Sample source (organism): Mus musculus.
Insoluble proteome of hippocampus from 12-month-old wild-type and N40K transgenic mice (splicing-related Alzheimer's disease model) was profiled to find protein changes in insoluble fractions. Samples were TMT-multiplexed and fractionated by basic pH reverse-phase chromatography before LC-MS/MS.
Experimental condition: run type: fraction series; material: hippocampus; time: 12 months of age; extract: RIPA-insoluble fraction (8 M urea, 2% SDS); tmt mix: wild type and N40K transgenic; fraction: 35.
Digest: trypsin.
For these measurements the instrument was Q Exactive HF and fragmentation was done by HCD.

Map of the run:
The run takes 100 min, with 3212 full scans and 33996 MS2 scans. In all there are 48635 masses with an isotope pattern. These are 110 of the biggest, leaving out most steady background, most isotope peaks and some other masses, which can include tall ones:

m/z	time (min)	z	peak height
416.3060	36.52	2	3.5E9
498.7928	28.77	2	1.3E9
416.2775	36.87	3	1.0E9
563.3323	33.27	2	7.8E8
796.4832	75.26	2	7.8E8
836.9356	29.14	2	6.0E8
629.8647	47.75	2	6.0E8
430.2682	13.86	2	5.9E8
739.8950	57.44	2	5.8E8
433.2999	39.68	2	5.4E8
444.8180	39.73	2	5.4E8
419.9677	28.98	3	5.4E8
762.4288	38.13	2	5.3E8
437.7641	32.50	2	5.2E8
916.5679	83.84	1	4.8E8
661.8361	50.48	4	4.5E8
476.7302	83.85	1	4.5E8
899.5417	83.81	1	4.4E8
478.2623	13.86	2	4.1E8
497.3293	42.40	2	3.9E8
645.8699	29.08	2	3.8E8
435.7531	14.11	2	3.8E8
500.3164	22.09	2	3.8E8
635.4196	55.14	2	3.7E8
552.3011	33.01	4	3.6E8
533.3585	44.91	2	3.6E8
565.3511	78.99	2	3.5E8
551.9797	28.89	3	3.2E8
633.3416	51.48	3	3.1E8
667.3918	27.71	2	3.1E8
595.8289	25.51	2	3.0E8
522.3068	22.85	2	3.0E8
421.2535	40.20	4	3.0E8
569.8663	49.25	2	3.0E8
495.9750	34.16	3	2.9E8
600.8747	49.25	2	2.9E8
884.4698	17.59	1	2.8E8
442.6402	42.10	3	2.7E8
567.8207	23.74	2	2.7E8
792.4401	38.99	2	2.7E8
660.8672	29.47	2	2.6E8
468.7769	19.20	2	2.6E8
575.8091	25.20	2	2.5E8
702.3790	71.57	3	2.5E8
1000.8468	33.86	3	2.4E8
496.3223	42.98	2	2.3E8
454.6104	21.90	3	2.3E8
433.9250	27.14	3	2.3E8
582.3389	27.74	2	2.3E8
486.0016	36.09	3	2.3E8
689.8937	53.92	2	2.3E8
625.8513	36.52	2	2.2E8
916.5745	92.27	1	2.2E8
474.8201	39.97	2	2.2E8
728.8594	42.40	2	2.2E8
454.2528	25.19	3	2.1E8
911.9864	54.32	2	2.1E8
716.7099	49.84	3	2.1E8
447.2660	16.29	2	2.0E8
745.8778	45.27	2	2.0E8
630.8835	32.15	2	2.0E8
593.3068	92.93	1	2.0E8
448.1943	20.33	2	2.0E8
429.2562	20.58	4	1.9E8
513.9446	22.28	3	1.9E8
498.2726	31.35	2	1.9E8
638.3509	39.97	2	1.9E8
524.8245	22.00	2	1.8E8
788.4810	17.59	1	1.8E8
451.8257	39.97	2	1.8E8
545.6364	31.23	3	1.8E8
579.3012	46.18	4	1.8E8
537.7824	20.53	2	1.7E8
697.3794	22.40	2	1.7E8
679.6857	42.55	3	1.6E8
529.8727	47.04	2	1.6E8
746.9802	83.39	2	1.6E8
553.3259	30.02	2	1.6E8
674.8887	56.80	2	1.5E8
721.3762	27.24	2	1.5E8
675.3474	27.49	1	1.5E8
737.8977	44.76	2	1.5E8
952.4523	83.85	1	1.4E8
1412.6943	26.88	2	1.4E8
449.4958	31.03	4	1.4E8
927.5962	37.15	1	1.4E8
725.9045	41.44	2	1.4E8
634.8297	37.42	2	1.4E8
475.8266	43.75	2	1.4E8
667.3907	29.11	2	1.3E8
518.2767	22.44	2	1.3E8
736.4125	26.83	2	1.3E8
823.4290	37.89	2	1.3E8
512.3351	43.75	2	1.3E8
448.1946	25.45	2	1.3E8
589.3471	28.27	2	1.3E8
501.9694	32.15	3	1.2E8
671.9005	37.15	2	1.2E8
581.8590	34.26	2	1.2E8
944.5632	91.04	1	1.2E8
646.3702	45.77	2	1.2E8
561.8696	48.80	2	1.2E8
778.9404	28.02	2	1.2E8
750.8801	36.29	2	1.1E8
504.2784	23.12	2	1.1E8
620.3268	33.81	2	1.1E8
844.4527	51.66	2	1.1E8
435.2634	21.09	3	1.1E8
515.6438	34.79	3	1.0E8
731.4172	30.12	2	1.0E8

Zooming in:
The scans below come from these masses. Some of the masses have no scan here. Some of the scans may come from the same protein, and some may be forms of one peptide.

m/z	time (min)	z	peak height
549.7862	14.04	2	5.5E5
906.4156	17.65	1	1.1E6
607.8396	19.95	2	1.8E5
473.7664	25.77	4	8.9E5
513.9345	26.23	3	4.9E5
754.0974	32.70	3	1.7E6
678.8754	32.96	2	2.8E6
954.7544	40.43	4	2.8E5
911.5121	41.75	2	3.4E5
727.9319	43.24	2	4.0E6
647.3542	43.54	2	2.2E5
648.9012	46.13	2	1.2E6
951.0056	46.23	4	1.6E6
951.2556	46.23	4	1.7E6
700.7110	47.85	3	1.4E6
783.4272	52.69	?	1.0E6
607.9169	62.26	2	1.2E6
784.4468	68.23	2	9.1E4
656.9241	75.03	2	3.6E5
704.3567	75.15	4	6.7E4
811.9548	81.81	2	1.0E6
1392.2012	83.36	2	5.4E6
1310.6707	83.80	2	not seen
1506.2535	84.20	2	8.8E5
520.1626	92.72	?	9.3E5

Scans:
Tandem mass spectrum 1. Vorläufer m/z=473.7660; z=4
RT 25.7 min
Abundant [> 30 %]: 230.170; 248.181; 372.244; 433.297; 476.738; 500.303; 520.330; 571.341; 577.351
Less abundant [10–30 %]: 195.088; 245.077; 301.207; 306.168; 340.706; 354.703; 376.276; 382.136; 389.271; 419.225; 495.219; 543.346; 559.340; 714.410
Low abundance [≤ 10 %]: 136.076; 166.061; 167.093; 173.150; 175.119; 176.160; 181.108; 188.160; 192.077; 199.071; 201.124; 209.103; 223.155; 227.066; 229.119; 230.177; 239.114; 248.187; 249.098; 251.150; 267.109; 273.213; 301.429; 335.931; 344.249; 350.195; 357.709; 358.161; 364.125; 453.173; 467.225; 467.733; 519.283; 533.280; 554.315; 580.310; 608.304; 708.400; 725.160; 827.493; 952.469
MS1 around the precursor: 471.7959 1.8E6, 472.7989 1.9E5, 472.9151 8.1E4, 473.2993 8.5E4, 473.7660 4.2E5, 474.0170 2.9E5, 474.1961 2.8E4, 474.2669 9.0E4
Proposed peptide: [+229.1629]-AAQAHEDIIHGSGK[+229.1629] - very high, 99%
Fragment annotation:
y4: 577.351
b7(2+): 476.738
b3: 500.303
b4: 571.341
whole tag: 230.170
y3: 520.330
b2: 372.244
y2: 433.297
HED internal: 382.136
y5: 714.410
b1: 301.207
y1: 376.276
HG internal: 195.088
b5(2+): 354.703
a4: 543.346
ED internal: 245.077
y4-H2O: 559.340
b6(2+): 419.225
HEDI internal: 495.219
HED-H2O internal: 364.125
y5(2+): 357.709
a2: 344.249
b8(2+): 533.280
HE internal: 267.109
a1: 273.213
AH-CO internal: 181.108
EDI internal: 358.161
DI-CO internal: 201.124
IH-CO internal: 223.155
IH internal: 251.150
b7-H2O(2+): 467.733
b7: 952.469
AH internal: 209.103
AHED internal: 453.173
b5: 708.400
DI internal: 229.119
HE-CO internal: 239.114
b4-NH3: 554.315
y6: 827.493
ED-H2O internal: 227.066
HE-H2O internal: 249.098
HG-CO internal: 167.093

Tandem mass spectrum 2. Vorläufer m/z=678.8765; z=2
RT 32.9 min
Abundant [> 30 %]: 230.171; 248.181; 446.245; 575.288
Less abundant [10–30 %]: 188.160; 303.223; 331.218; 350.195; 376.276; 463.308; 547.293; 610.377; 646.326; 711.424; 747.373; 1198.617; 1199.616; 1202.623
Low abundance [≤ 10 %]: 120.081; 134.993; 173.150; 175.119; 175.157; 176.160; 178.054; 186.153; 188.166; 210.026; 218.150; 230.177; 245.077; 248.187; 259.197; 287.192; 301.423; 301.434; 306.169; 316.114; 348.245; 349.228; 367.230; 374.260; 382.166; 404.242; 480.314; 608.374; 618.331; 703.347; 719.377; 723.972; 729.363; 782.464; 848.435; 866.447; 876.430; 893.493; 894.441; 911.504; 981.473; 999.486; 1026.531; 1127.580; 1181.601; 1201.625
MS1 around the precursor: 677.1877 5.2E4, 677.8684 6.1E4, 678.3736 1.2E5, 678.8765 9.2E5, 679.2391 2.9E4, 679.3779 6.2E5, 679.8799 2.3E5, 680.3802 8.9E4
Proposed peptide: [+229.1629]-TDEATFSK[+229.1629] - very high, 99%
Fragment annotation:
whole tag: 230.171
b2: 446.245
b3: 575.288
y2: 463.308
b4: 646.326
y1: 376.276
b5: 747.373
y3: 610.377
a1: 303.223
a3: 547.293
b1: 331.218
y4: 711.424
y6: 911.504
a6: 866.447
b5-H2O: 729.363
y5: 782.464
a5: 719.377
a4: 618.331
b6: 894.441
y7: 1026.531
b6-H2O: 876.430
b7: 981.473
F immonium: 120.081
DE internal: 245.077
DEA internal: 316.114
y6-H2O: 893.493

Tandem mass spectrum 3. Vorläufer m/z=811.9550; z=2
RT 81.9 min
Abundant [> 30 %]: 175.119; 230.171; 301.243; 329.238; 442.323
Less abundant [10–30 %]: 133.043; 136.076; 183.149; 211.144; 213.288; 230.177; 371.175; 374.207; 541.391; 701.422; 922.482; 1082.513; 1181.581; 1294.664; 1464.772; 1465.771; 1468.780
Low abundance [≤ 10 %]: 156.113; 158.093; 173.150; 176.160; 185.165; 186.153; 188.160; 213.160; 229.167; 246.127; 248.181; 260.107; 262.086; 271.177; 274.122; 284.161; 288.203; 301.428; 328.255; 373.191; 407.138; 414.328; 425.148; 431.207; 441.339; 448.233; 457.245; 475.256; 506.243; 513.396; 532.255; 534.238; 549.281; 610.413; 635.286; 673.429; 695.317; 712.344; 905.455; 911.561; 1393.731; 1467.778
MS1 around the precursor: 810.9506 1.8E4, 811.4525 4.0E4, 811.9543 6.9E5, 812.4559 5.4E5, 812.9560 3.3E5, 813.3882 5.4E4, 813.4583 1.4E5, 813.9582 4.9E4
Proposed peptide: [+229.1629]-VLVC[+57.0215]PIYTC[+57.0215]LR - very high, 99%
Fragment annotation:
whole tag: 230.171
b1: 329.238
b2: 442.323
a1: 301.243
y1: 175.119
b4: 701.422
b3: 541.391
PI-CO internal: 183.149
C(cam) immonium: 133.043
C[+57.0215]PI internal: 371.175
Y immonium: 136.076
y7: 922.482
y10: 1294.664
y8: 1082.513
PI internal: 211.144
y9: 1181.581
PIY internal: 374.207
y3-NH3: 431.207
a2: 414.328
a4: 673.429
y1-NH3: 158.093
C[+57.0215]L-CO internal: 246.127
y3: 448.233
y2: 288.203
b6: 911.561
y2-NH3: 271.177
LVC[+57.0215] internal: 373.191
y5: 712.344
a3: 513.396
YTC[+57.0215]-H2O internal: 407.138
y4: 549.281
VC[+57.0215] internal: 260.107
y5-NH3: 695.317
TC[+57.0215] internal: 262.086
y7-NH3: 905.455
YTC[+57.0215] internal: 425.148
C[+57.0215]PIY internal: 534.238
LV-CO internal: 185.165
PIYTC[+57.0215] internal: 635.286
C[+57.0215]L internal: 274.122
PIYT internal: 475.256
LV internal: 213.160
y4-NH3: 532.255

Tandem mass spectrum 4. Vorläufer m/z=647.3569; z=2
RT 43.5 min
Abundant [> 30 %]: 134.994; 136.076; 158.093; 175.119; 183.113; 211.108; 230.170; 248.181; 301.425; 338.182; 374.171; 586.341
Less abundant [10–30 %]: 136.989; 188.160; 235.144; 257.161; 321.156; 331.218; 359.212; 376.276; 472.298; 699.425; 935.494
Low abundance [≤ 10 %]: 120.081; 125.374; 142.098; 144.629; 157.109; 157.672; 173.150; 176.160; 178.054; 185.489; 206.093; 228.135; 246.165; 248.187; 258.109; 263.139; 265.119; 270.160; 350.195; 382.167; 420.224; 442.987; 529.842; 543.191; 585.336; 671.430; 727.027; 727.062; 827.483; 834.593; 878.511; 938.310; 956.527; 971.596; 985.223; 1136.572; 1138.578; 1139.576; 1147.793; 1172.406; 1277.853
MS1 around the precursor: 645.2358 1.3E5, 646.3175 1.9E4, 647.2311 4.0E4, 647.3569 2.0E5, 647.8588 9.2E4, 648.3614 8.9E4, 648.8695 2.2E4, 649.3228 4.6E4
Proposed peptide: [+229.1629]-ELNLQEYR - very high, 99%
Fragment annotation:
Y immonium: 136.076
whole tag: 230.170
y1: 175.119
b3: 586.341
y2: 338.182
y1-NH3: 158.093
b1: 359.212
b2: 472.298
a1: 331.218
y2-NH3: 321.156
y7: 935.494
b4: 699.425
b6: 956.527
a4: 671.430
b5: 827.483
y1-H2O: 157.109

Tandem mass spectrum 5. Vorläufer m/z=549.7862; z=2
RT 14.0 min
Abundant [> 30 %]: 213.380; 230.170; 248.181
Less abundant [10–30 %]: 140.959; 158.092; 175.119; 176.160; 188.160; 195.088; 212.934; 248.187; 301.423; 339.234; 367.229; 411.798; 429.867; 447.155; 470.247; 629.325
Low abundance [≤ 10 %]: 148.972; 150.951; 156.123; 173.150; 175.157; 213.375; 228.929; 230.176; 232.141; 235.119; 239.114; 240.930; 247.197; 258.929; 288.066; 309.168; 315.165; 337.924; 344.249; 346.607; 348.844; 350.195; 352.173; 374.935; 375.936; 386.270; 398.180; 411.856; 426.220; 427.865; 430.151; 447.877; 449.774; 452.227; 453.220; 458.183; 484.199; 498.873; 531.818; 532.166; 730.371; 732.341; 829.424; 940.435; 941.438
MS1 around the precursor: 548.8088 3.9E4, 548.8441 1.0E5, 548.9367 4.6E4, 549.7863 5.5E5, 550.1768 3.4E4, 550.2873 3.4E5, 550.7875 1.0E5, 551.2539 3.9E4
Proposed peptide: [+229.1629]-HFDTHGR - moderate, 70%; something else - very low, 30%
Fragment annotation:
whole tag: 230.170
y1: 175.119
y4: 470.247
b3: 629.325
b1: 367.229
a1: 339.234
y1-NH3: 158.092
y2: 232.141
y4-NH3: 453.220
y3-NH3: 352.173
y6: 732.341
b4: 730.371

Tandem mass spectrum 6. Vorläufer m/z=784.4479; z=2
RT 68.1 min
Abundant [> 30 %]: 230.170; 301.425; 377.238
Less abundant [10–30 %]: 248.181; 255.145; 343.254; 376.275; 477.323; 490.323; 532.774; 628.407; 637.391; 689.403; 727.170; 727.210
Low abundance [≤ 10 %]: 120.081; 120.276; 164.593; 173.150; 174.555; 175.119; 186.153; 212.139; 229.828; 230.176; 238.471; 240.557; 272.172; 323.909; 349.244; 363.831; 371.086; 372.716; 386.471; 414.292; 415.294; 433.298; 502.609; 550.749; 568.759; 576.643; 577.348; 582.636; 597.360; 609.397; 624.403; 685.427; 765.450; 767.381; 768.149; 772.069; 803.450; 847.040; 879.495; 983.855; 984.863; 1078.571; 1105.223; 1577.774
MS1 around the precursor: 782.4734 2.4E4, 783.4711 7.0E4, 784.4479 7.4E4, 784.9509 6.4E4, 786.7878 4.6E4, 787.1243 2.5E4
Proposed peptide: [+229.1629]-FLFQNPDTK[+229.1629] - very high, 99%
Fragment annotation:
whole tag: 230.170
b1: 377.238
y2: 477.323
b2: 490.323
b3: 637.391
y4: 689.403
y1: 376.275
a1: 349.244
b4: 765.450
F immonium: 120.081
y7: 1078.571
b5: 879.495
y5: 803.450
a3: 609.397

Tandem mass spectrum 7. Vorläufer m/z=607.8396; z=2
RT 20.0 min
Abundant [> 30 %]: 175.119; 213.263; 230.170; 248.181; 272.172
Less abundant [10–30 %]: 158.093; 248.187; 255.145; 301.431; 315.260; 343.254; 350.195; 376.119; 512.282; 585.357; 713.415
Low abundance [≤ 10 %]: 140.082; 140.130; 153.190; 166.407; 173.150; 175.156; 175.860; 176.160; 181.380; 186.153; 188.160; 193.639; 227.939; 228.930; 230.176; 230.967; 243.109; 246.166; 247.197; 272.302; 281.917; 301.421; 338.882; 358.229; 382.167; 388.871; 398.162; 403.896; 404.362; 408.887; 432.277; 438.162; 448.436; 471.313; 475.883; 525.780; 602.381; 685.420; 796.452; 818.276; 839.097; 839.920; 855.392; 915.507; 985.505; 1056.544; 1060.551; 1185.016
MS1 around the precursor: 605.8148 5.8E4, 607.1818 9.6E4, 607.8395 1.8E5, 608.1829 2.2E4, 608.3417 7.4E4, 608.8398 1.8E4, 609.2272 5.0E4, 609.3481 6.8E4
Proposed peptide: [+229.1629]-LQNQTEPR - high, 95%
Fragment annotation:
y2: 272.172
whole tag: 230.170
y1: 175.119
y2-NH3: 255.145
b1: 343.254
y1-NH3: 158.093
a1: 315.260
b3: 585.357
b4: 713.415
b2: 471.313
a4: 685.420
b5-H2O: 796.452
y7-NH3: 855.392

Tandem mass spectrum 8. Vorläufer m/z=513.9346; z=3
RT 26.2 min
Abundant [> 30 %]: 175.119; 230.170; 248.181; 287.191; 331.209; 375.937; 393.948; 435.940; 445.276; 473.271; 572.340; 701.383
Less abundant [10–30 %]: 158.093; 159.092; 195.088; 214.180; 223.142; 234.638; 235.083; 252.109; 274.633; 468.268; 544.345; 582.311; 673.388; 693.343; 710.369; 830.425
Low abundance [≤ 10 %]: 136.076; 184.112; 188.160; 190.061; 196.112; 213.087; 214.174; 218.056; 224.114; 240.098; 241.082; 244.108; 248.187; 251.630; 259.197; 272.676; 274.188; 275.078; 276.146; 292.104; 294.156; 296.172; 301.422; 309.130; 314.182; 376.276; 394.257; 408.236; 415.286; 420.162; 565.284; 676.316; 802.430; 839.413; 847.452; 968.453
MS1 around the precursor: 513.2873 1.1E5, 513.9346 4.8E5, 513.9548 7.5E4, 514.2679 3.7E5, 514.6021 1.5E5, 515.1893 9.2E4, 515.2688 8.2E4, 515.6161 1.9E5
Proposed peptide: [+229.1629]-GWVEEQNHGVR - very high, 99%
Fragment annotation:
b2: 473.271
b3: 572.340
a2: 445.276
b1: 287.191
y1: 175.119
y3: 331.209
b4: 701.383
whole tag: 230.170
y4: 468.268
y5: 582.311
a3: 544.345
W immonium: 159.092
y1-NH3: 158.093
b5: 830.425
y6: 710.369
y6-NH3: 693.343
a4: 673.388
NH internal: 252.109
y4(2+): 234.638
HG internal: 195.088
y7: 839.413
y2: 274.188
y5-NH3: 565.284
y8: 968.453
a5: 802.430
NHG internal: 309.130
HGV internal: 294.156
y3-NH3: 314.182
a1: 259.197
NH-CO internal: 224.114

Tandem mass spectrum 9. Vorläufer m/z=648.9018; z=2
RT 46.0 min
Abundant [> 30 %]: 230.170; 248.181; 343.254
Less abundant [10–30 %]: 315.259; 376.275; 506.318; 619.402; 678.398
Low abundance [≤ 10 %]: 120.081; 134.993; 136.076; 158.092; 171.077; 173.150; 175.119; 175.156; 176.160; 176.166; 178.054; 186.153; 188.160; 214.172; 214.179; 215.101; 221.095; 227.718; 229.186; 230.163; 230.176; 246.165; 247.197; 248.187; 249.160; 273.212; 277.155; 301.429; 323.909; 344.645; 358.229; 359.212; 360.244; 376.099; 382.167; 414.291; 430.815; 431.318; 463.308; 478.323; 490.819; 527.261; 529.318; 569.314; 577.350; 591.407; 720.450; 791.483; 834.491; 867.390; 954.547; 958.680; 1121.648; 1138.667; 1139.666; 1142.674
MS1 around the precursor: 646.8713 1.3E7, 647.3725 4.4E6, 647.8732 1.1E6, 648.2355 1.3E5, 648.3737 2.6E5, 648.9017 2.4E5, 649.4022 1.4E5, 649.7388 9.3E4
Proposed peptide: [+229.1629]-LYLTNSK[+229.1629] - very high, 99%
Fragment annotation:
whole tag: 230.170
b1: 343.254
b2: 506.318
a1: 315.259
y1: 376.275
y4: 678.398
b3: 619.402
y3: 577.350
Y immonium: 136.076
y2: 463.308
y6: 954.547
y5: 791.483
a2: 478.323
b4: 720.450
b5: 834.491
a3: 591.407

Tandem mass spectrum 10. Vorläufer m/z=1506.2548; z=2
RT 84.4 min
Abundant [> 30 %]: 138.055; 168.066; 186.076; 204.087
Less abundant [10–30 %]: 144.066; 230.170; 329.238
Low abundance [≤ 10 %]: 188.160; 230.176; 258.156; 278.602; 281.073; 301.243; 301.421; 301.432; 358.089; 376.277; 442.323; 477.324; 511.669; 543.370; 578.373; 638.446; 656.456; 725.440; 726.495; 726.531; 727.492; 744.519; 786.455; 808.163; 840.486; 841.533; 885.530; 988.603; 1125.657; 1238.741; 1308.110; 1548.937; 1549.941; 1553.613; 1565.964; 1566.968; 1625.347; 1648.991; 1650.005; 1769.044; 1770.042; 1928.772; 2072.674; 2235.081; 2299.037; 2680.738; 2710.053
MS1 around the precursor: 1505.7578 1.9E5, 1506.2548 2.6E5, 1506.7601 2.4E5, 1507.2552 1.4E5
Proposed peptide: [+229.1629]-VLTLANFTTK[+229.1629], glycosylated (about 1445 Da of glycan, composition uncertain), taking the precursor as the M+1 isotope peak - high, 90%
Fragment annotation:
HexNAc fragment oxonium: 138.055
HexNAc oxonium: 204.087
HexNAc-2H2O oxonium: 168.066
HexNAc-H2O oxonium: 186.076
whole tag: 230.170
HexNAc fragment oxonium: 144.066
b1: 329.238
b3: 543.370
b4: 656.456
a1: 301.243
y3: 578.373
Y0 13C: 1566.968
b5: 727.492
y2: 477.324
y4: 725.440
b2: 442.323
y1: 376.277
Y0: 1565.964
Y1 13C: 1770.042
b6: 841.533
Y1: 1769.044
b4-H2O: 638.446
b7: 988.603

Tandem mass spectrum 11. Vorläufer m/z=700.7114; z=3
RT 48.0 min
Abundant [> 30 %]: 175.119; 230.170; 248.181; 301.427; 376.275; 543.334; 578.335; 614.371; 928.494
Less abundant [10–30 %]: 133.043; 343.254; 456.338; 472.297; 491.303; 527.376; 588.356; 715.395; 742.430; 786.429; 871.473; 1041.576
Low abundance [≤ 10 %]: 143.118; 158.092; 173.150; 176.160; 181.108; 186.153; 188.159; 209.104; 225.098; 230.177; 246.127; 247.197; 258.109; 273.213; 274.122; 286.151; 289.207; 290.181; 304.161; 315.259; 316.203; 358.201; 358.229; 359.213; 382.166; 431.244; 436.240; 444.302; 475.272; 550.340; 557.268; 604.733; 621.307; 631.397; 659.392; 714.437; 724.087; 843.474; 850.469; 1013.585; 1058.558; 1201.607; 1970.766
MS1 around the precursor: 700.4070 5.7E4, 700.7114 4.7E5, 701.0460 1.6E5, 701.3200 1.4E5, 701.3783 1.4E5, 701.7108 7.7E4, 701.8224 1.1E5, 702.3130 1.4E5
Proposed peptide: [+229.1629]-ELAAQEGLC[+57.0215]IAHSDK[+229.1629] - very high, 99%
Fragment annotation:
whole tag: 230.170
y3: 578.335
y1: 376.275
b4: 614.371
b3: 543.334
b7: 928.494
b2: 472.297
b5: 742.430
C(cam) immonium: 133.043
y4: 715.395
y2: 491.303
b8: 1041.576
b6: 871.473
y5: 786.429
b1: 359.213
LC[+57.0215]-CO internal: 246.127
b9: 1201.607
AH internal: 209.104
a8: 1013.585
a5: 714.437
HS internal: 225.098
y4(2+): 358.201
QE internal: 258.109
a2: 444.302
LC[+57.0215] internal: 274.122
AH-CO internal: 181.108
a6: 843.474

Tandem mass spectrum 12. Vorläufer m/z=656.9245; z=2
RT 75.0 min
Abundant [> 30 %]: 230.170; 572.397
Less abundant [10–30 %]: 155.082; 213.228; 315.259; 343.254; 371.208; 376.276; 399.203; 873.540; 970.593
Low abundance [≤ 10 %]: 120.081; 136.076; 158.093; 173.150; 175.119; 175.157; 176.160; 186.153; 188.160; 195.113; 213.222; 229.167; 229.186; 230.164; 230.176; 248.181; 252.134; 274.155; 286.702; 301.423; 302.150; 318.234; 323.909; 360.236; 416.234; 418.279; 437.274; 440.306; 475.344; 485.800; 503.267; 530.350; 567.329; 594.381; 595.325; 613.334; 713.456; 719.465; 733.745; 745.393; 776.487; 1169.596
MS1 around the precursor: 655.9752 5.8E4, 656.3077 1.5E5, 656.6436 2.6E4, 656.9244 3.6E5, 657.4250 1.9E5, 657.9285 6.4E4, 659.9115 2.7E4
Proposed peptide: [+229.1629]-LPPGFPVK[+229.1629] - very high, 99%
Fragment annotation:
whole tag: 230.170
y3: 572.397
a1: 315.259
b1: 343.254
y1: 376.276
y7: 970.593
y6: 873.540
PPGF internal: 399.203
PG internal: 155.082
y5: 776.487
PGF internal: 302.150
F immonium: 120.081
y2: 475.344
y4: 719.465
PPG internal: 252.134
y7(2+): 485.800
PP internal: 195.113
b2: 440.306
y6(2+): 437.274
PPGFPV internal: 595.325
b4: 594.381
y4(2+): 360.236

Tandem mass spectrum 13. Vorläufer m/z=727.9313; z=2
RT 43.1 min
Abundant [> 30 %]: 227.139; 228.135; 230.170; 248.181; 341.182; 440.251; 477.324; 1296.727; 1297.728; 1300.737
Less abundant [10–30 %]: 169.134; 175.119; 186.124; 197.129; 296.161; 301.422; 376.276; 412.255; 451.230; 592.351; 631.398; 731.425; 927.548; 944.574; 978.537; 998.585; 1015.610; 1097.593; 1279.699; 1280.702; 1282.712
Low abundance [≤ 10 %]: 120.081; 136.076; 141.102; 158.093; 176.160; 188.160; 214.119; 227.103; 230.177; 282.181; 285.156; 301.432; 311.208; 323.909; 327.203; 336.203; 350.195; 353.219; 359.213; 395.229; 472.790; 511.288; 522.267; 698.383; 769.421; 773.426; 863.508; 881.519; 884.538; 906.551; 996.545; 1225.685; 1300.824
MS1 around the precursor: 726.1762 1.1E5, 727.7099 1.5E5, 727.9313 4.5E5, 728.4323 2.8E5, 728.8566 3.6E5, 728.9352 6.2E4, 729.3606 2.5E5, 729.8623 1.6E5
Proposed peptide: [+42.0106]-ALNVAPVRDTK[+229.1629] - very high, 99%
Fragment annotation:
whole tag: 230.170
b3: 341.182
b2: 227.139
y2: 477.324
b4: 440.251
y6-NH3: 927.548
y1: 376.276
y3: 592.351
b9: 978.537
y7-NH3: 998.585
y4-NH3: 731.425
y6: 944.574
y7: 1015.610
a4: 412.255
b8: 863.508
b5: 511.288
NVA internal: 285.156
LNV internal: 327.203
y6(2+): 472.790

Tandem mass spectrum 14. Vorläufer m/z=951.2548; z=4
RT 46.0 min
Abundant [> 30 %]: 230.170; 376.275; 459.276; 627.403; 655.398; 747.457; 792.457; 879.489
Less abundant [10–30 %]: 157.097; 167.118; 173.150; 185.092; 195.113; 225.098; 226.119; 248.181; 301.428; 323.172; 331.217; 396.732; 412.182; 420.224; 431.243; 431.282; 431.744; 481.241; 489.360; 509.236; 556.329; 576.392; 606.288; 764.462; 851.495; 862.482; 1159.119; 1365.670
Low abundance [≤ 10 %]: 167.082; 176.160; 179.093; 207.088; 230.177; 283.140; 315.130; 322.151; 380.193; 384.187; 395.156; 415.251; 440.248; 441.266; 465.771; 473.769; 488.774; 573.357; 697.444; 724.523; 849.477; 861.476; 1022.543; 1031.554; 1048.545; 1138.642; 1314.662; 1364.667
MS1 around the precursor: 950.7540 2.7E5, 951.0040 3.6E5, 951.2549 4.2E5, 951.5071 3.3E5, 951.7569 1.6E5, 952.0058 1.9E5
Proposed peptide: [+229.1629]-TQPVHSPPPQGEPSAPK[+229.1629]LEGQMGEDGNSIK[+229.1629] isolated at M+2 - moderate, 70%; [+229.1629]-TQPVHSPPPQGEPSAPK[+229.1629]LEGQ[+0.9840]MGEDGNSIK[+229.1629] isolated at M+1 - very low, 15%; something else - very low, 15%
Either deamidation, or the instrument picked a heavier isotope.
Fragment annotation for the leading candidate:
b2: 459.276
b4: 655.398
whole tag: 230.170
y1: 376.275
b5: 792.457
a4: 627.403
y5: 747.457
b6: 879.489
PPQGE internal: 509.236
b1: 331.217
a6: 851.495
a5: 764.462
QP internal: 226.119
b3: 556.329
y6: 862.482
PQGE internal: 412.182
y2: 489.360
y3: 576.392
HS internal: 225.098
y11 13C: 1365.670
PP internal: 195.113
b5(2+): 396.732
PPQ internal: 323.172
SP-CO internal: 157.097
a2: 431.282
PPPQGE internal: 606.288
PPPQ internal: 420.224
SP internal: 185.092
y6(2+): 431.744
PP-CO internal: 167.118
b6-H2O(2+): 431.243
b7(2+): 488.774
HSP internal: 322.151
PQG internal: 283.140
y11: 1364.667
b6(2+): 440.248
y8: 1048.545
b2-H2O: 441.266
PPQG internal: 380.193
HS-H2O internal: 207.088
b6-H2O: 861.476
SP-H2O internal: 167.082
y15-NH3(2+): 1022.543
PK[+229.1629]LE internal: 697.444
QGE internal: 315.130

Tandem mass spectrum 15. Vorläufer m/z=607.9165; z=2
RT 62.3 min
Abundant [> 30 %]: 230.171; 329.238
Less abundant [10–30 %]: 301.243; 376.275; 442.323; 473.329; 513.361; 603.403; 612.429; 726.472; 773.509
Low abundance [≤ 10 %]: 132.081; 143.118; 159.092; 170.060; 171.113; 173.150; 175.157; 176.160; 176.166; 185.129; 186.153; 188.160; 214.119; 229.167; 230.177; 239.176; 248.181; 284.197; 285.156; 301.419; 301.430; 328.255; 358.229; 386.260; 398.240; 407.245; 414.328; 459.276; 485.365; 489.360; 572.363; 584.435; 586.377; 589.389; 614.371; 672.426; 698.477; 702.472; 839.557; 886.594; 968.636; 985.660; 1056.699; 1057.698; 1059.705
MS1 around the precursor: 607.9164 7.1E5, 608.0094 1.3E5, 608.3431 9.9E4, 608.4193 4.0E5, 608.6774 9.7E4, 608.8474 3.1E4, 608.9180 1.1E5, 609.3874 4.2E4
Proposed peptide: [+229.1629]-VIAVNLK[+229.1629] - very high, 99%
Fragment annotation:
whole tag: 230.171
b1: 329.238
y1: 376.275
a1: 301.243
b3: 513.361
b2: 442.323
y3: 603.403
b5: 726.472
b4: 612.429
y5: 773.509
y2: 489.360
y4: 702.472
y6: 886.594
a2: 414.328
AVN internal: 285.156
IA internal: 185.129
a5: 698.477
a3: 485.365
IAVN internal: 398.240
a4: 584.435
y3-NH3: 586.377
VN internal: 214.119
b6: 839.557
IAV internal: 284.197
AV internal: 171.113
AV-CO internal: 143.118

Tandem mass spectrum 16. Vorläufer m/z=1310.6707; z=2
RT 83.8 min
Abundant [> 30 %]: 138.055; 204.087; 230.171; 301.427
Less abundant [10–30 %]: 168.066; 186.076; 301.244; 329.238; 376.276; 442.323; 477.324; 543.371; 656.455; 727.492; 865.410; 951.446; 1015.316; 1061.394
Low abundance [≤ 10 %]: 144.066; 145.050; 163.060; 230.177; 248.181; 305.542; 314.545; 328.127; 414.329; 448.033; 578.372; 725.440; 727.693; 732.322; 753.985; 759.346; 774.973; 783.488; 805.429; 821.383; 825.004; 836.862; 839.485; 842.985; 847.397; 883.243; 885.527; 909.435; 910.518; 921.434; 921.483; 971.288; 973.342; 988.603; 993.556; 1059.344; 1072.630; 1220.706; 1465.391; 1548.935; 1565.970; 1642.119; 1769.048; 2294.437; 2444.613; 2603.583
Proposed peptide: [+229.1629]-VLTLAN[+1054.3700]FTTK[+229.1629] - high, 90%
Fragment annotation:
HexNAc fragment oxonium: 138.055
HexNAc oxonium: 204.087
whole tag: 230.171
HexNAc-2H2O oxonium: 168.066
b1: 329.238
b3: 543.371
b2: 442.323
HexNAc-H2O oxonium: 186.076
b4: 656.455
a1: 301.244
y1: 376.276
b5: 727.492
y2: 477.324
y3: 578.372
HexNAc fragment oxonium: 144.066
Y1: 1769.048
y4: 725.440
Y0(2+): 783.488
Y0: 1565.970
b7: 988.603
y5: 839.485
a2: 414.329
y9-NH3: 1220.706
y6: 910.518
b8-NH3: 1072.630

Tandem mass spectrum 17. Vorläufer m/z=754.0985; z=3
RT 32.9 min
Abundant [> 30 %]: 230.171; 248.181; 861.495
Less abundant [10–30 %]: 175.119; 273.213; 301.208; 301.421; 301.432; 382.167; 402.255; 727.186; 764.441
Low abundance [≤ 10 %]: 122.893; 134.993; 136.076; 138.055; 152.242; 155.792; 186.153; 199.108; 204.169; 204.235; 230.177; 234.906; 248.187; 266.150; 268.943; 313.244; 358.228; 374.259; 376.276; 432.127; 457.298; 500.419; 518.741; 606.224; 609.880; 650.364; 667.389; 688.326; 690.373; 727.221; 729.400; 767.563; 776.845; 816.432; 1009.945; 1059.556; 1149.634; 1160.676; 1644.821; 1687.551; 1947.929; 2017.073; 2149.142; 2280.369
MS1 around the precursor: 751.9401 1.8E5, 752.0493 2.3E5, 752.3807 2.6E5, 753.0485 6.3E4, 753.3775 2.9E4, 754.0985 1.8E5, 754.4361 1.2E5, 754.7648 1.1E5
Proposed peptide: [+229.1629]-ATPTESPEK[+229.1629]PPPPAVQR - very high, 99%
Fragment annotation:
whole tag: 230.171
y8: 861.495
b2: 402.255
y1: 175.119
a1: 273.213
y7: 764.441
b1: 301.208
y6: 667.389
b5: 729.400
y6-NH3: 650.364
y9(2+): 609.880
PPA internal: 266.150
b6: 816.432
a2: 374.259

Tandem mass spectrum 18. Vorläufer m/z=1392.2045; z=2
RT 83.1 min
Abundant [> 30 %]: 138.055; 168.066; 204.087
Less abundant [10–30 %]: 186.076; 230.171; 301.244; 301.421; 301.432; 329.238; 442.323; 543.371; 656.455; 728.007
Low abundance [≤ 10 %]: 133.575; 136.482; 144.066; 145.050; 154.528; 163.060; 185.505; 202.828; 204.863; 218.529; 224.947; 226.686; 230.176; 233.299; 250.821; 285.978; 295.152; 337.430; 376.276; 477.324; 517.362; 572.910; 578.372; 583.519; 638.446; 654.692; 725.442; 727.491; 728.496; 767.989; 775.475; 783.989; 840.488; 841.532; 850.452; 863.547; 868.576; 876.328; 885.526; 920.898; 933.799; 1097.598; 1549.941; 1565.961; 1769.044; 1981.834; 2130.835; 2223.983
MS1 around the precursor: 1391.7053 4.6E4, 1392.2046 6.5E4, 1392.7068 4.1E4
Proposed peptide: [+229.1629]-VLTLAN[+1216.4229]FTTK[+229.1629] isolated at M+1 - high, 90%
Fragment annotation:
HexNAc fragment oxonium: 138.055
HexNAc oxonium: 204.087
HexNAc-2H2O oxonium: 168.066
whole tag: 230.171
b1: 329.238
HexNAc-H2O oxonium: 186.076
b2: 442.323
b3: 543.371
a1: 301.244
b4: 656.455
Y0: 1565.961
HexNAc fragment oxonium: 144.066
y1: 376.276
y3: 578.372
y2: 477.324
y4: 725.442
Y1: 1769.044
b6: 841.532
b5 13C: 728.496
b4-H2O: 638.446
b5: 727.491

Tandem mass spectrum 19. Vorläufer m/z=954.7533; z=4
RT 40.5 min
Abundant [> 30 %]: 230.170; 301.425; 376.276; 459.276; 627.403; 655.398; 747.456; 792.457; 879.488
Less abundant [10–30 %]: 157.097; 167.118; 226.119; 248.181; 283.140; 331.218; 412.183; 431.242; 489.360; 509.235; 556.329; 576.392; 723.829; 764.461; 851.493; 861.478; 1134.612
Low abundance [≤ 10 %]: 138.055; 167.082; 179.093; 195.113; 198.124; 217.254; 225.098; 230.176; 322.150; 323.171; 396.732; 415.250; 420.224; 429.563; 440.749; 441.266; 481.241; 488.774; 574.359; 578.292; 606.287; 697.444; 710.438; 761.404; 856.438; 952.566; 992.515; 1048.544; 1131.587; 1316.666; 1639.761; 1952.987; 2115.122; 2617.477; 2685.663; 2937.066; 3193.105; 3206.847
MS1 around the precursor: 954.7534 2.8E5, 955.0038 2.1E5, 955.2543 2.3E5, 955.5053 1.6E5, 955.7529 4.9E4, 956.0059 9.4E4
Proposed peptide: [+229.1629]-TQPVHSPPPQGEPSAPK[+229.1629]LEGQM[+15.9949]GEDGNSIK[+229.1629] - high, 90%
Fragment annotation:
b2: 459.276
whole tag: 230.170
b4: 655.398
a4: 627.403
b5: 792.457
y5: 747.456
b6: 879.488
y1: 376.276
PPQGE internal: 509.235
a5: 764.461
a6: 851.493
b3: 556.329
PQGE internal: 412.183
b1: 331.218
QP internal: 226.119
PP-CO internal: 167.118
b6-H2O: 861.478
y3: 576.392
b6-H2O(2+): 431.242
y2: 489.360
PQG internal: 283.140
PP internal: 195.113
HS internal: 225.098
b5(2+): 396.732
PPPQGE internal: 606.287
PPQ internal: 323.171
QP-CO internal: 198.124
y11-CH4SO: 1316.666
y8: 1048.544
b7(2+): 488.774
HSP internal: 322.150
PK[+229.1629]LE internal: 697.444
PSAPK[+229.1629] internal: 710.438
y9-CH4SO: 1131.587
b2-H2O: 441.266
PPPQ internal: 420.224

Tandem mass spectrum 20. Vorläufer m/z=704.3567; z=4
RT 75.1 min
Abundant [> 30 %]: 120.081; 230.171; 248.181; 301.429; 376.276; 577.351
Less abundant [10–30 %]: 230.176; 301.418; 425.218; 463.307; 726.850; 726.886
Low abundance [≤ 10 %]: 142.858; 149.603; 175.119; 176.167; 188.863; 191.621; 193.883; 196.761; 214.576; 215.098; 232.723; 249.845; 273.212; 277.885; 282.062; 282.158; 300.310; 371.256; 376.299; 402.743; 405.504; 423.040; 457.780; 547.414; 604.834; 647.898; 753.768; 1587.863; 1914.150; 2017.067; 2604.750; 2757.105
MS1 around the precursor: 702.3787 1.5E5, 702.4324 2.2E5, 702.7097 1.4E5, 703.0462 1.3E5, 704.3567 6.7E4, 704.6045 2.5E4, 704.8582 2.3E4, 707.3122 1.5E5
Proposed peptide: no reliable match

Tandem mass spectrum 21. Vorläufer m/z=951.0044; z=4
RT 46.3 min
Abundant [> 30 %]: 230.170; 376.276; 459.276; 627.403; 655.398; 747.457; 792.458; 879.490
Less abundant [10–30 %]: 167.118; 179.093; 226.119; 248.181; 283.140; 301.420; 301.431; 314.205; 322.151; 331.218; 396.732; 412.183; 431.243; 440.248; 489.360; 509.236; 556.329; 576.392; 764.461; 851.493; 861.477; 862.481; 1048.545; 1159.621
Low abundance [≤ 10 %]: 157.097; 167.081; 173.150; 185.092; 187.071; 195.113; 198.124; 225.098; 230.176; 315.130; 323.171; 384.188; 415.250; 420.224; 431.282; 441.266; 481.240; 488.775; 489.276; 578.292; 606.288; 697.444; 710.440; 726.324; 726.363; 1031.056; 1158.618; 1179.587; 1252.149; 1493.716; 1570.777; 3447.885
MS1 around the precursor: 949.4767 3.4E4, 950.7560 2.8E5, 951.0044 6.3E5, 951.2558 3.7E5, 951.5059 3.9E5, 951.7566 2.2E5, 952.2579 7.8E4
Proposed peptide: [+229.1629]-TQPVHSPPPQGEPSAPK[+229.1629]LEGQMGEDGNSIK[+229.1629] isolated at M+1 - high, 95%
Fragment annotation:
b2: 459.276
b4: 655.398
whole tag: 230.170
y1: 376.276
b5: 792.458
y5: 747.457
b6: 879.490
a4: 627.403
a5: 764.461
a6: 851.493
PPQGE internal: 509.236
QP internal: 226.119
b1: 331.218
b3: 556.329
y6: 862.481
PQGE internal: 412.183
HSP internal: 322.151
y2: 489.360
PQG internal: 283.140
y3: 576.392
PP-CO internal: 167.118
b6(2+): 440.248
b5(2+): 396.732
y8: 1048.545
b6-H2O: 861.477
b6-H2O(2+): 431.243
HS internal: 225.098
b7(2+) 13C: 489.276
b7(2+): 488.775
QP-CO internal: 198.124
SP-CO internal: 157.097
PP internal: 195.113
b2-H2O: 441.266
y18(2+): 1158.618
y12: 1493.716
y9: 1179.587
SP internal: 185.092
PPPQ internal: 420.224
a2: 431.282
PPQ internal: 323.171
PK[+229.1629]LE internal: 697.444
SP-H2O internal: 167.081
y15(2+): 1031.056
PSAPK[+229.1629] internal: 710.440
GE internal: 187.071
PPPQGE internal: 606.288
QGE internal: 315.130

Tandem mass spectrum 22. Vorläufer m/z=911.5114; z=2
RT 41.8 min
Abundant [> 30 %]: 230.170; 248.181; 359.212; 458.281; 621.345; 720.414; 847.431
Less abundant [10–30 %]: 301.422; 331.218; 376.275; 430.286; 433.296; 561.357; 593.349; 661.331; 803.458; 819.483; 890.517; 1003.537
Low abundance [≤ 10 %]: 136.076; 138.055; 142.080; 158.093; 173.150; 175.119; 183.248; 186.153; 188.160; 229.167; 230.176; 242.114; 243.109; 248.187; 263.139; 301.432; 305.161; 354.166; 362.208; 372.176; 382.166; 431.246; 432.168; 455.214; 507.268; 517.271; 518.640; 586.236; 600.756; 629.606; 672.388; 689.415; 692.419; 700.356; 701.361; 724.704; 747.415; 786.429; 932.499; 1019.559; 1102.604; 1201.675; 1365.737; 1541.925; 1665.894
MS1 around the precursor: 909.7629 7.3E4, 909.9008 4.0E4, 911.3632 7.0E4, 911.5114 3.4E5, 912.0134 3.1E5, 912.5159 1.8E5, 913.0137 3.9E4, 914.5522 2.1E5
Proposed peptide: [+229.1629]-EVYVVAENQQGK[+229.1629] - very high, 99%
Fragment annotation:
whole tag: 230.170
b1: 359.212
b3: 621.345
b2: 458.281
b4: 720.414
y2: 433.296
a2: 430.286
a1: 331.218
b5: 819.483
a3: 593.349
y1: 376.275
y7: 1003.537
y3: 561.357
y5: 803.458
b6: 890.517
y6: 932.499
y8: 1102.604
a4: 692.419
VY internal: 263.139
y4: 689.415
y9: 1201.675
y4-NH3: 672.388
NQ internal: 243.109
y5-NH3: 786.429
b7: 1019.559
Y immonium: 136.076
VYV internal: 362.208

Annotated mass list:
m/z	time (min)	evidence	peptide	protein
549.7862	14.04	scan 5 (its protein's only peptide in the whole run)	[+229.1629]-HFDTHGR (uncertain)	Tenm2, if the peptide is right (rests on one peptide)
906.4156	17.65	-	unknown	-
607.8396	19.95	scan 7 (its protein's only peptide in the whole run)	[+229.1629]-LQNQTEPR	Slc25a45 (rests on one peptide)
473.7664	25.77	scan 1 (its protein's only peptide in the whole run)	[+229.1629]-AAQAHEDIIHGSGK[+229.1629]	Cryz (rests on one peptide)
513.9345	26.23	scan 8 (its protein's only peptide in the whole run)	[+229.1629]-GWVEEQNHGVR	Senp2 (rests on one peptide)
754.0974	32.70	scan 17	[+229.1629]-ATPTESPEK[+229.1629]PPPPAVQR	Uncharacterized protein C1orf198 homolog (Q8C3W1)
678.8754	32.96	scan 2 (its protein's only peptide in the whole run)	[+229.1629]-TDEATFSK[+229.1629]	Agk (rests on one peptide)
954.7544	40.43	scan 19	[+229.1629]-TQPVHSPPPQGEPSAPK[+229.1629]LEGQM[+15.9949]GEDGNSIK[+229.1629]	a variant or close relative of Ncam1
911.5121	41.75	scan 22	[+229.1629]-EVYVVAENQQGK[+229.1629]	Ncam1
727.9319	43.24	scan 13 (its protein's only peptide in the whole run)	[+42.0106]-ALNVAPVRDTK[+229.1629]	Mbnl2 (rests on one peptide)
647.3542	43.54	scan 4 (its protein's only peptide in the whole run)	[+229.1629]-ELNLQEYR	Lrp6 (rests on one peptide)
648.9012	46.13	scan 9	[+229.1629]-LYLTNSK[+229.1629]	Ap3b1 (or a close relative)
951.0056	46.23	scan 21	[+229.1629]-TQPVHSPPPQGEPSAPK[+229.1629]LEGQMGEDGNSIK[+229.1629] isolated at M+1	a variant or close relative of Ncam1
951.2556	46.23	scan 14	[+229.1629]-TQPVHSPPPQGEPSAPK[+229.1629]LEGQMGEDGNSIK[+229.1629] isolated at M+2 (uncertain)	a variant or close relative of Ncam1
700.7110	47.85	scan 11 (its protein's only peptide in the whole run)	[+229.1629]-ELAAQEGLC[+57.0215]IAHSDK[+229.1629]	Grm1 (rests on one peptide)
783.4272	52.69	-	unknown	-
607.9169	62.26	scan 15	[+229.1629]-VIAVNLK[+229.1629]	Hsd17b8
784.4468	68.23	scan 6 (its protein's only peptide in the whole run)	[+229.1629]-FLFQNPDTK[+229.1629]	Sntg1 (rests on one peptide)
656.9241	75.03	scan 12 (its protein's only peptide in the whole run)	[+229.1629]-LPPGFPVK[+229.1629]	Ankrd13b (or a close relative) (rests on one peptide)
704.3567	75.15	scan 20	unknown	-
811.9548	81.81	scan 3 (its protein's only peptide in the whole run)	[+229.1629]-VLVC[+57.0215]PIYTC[+57.0215]LR	Ctif (rests on one peptide)
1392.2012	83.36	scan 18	[+229.1629]-VLTLAN[+1216.4229]FTTK[+229.1629] isolated at M+1	Thy1
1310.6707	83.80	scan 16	[+229.1629]-VLTLAN[+1054.3700]FTTK[+229.1629]	Thy1
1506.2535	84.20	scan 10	[+229.1629]-VLTLANFTTK[+229.1629] carrying about 1445 Da of N-glycan of unsettled composition, taking the precursor as the M+1 isotope peak	Thy1
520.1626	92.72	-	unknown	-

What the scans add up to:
- Scans 14, 19, 21 and 22: 2 peptides of Neural cell adhesion molecule 1 (Ncam1, P13595) or of its close relatives.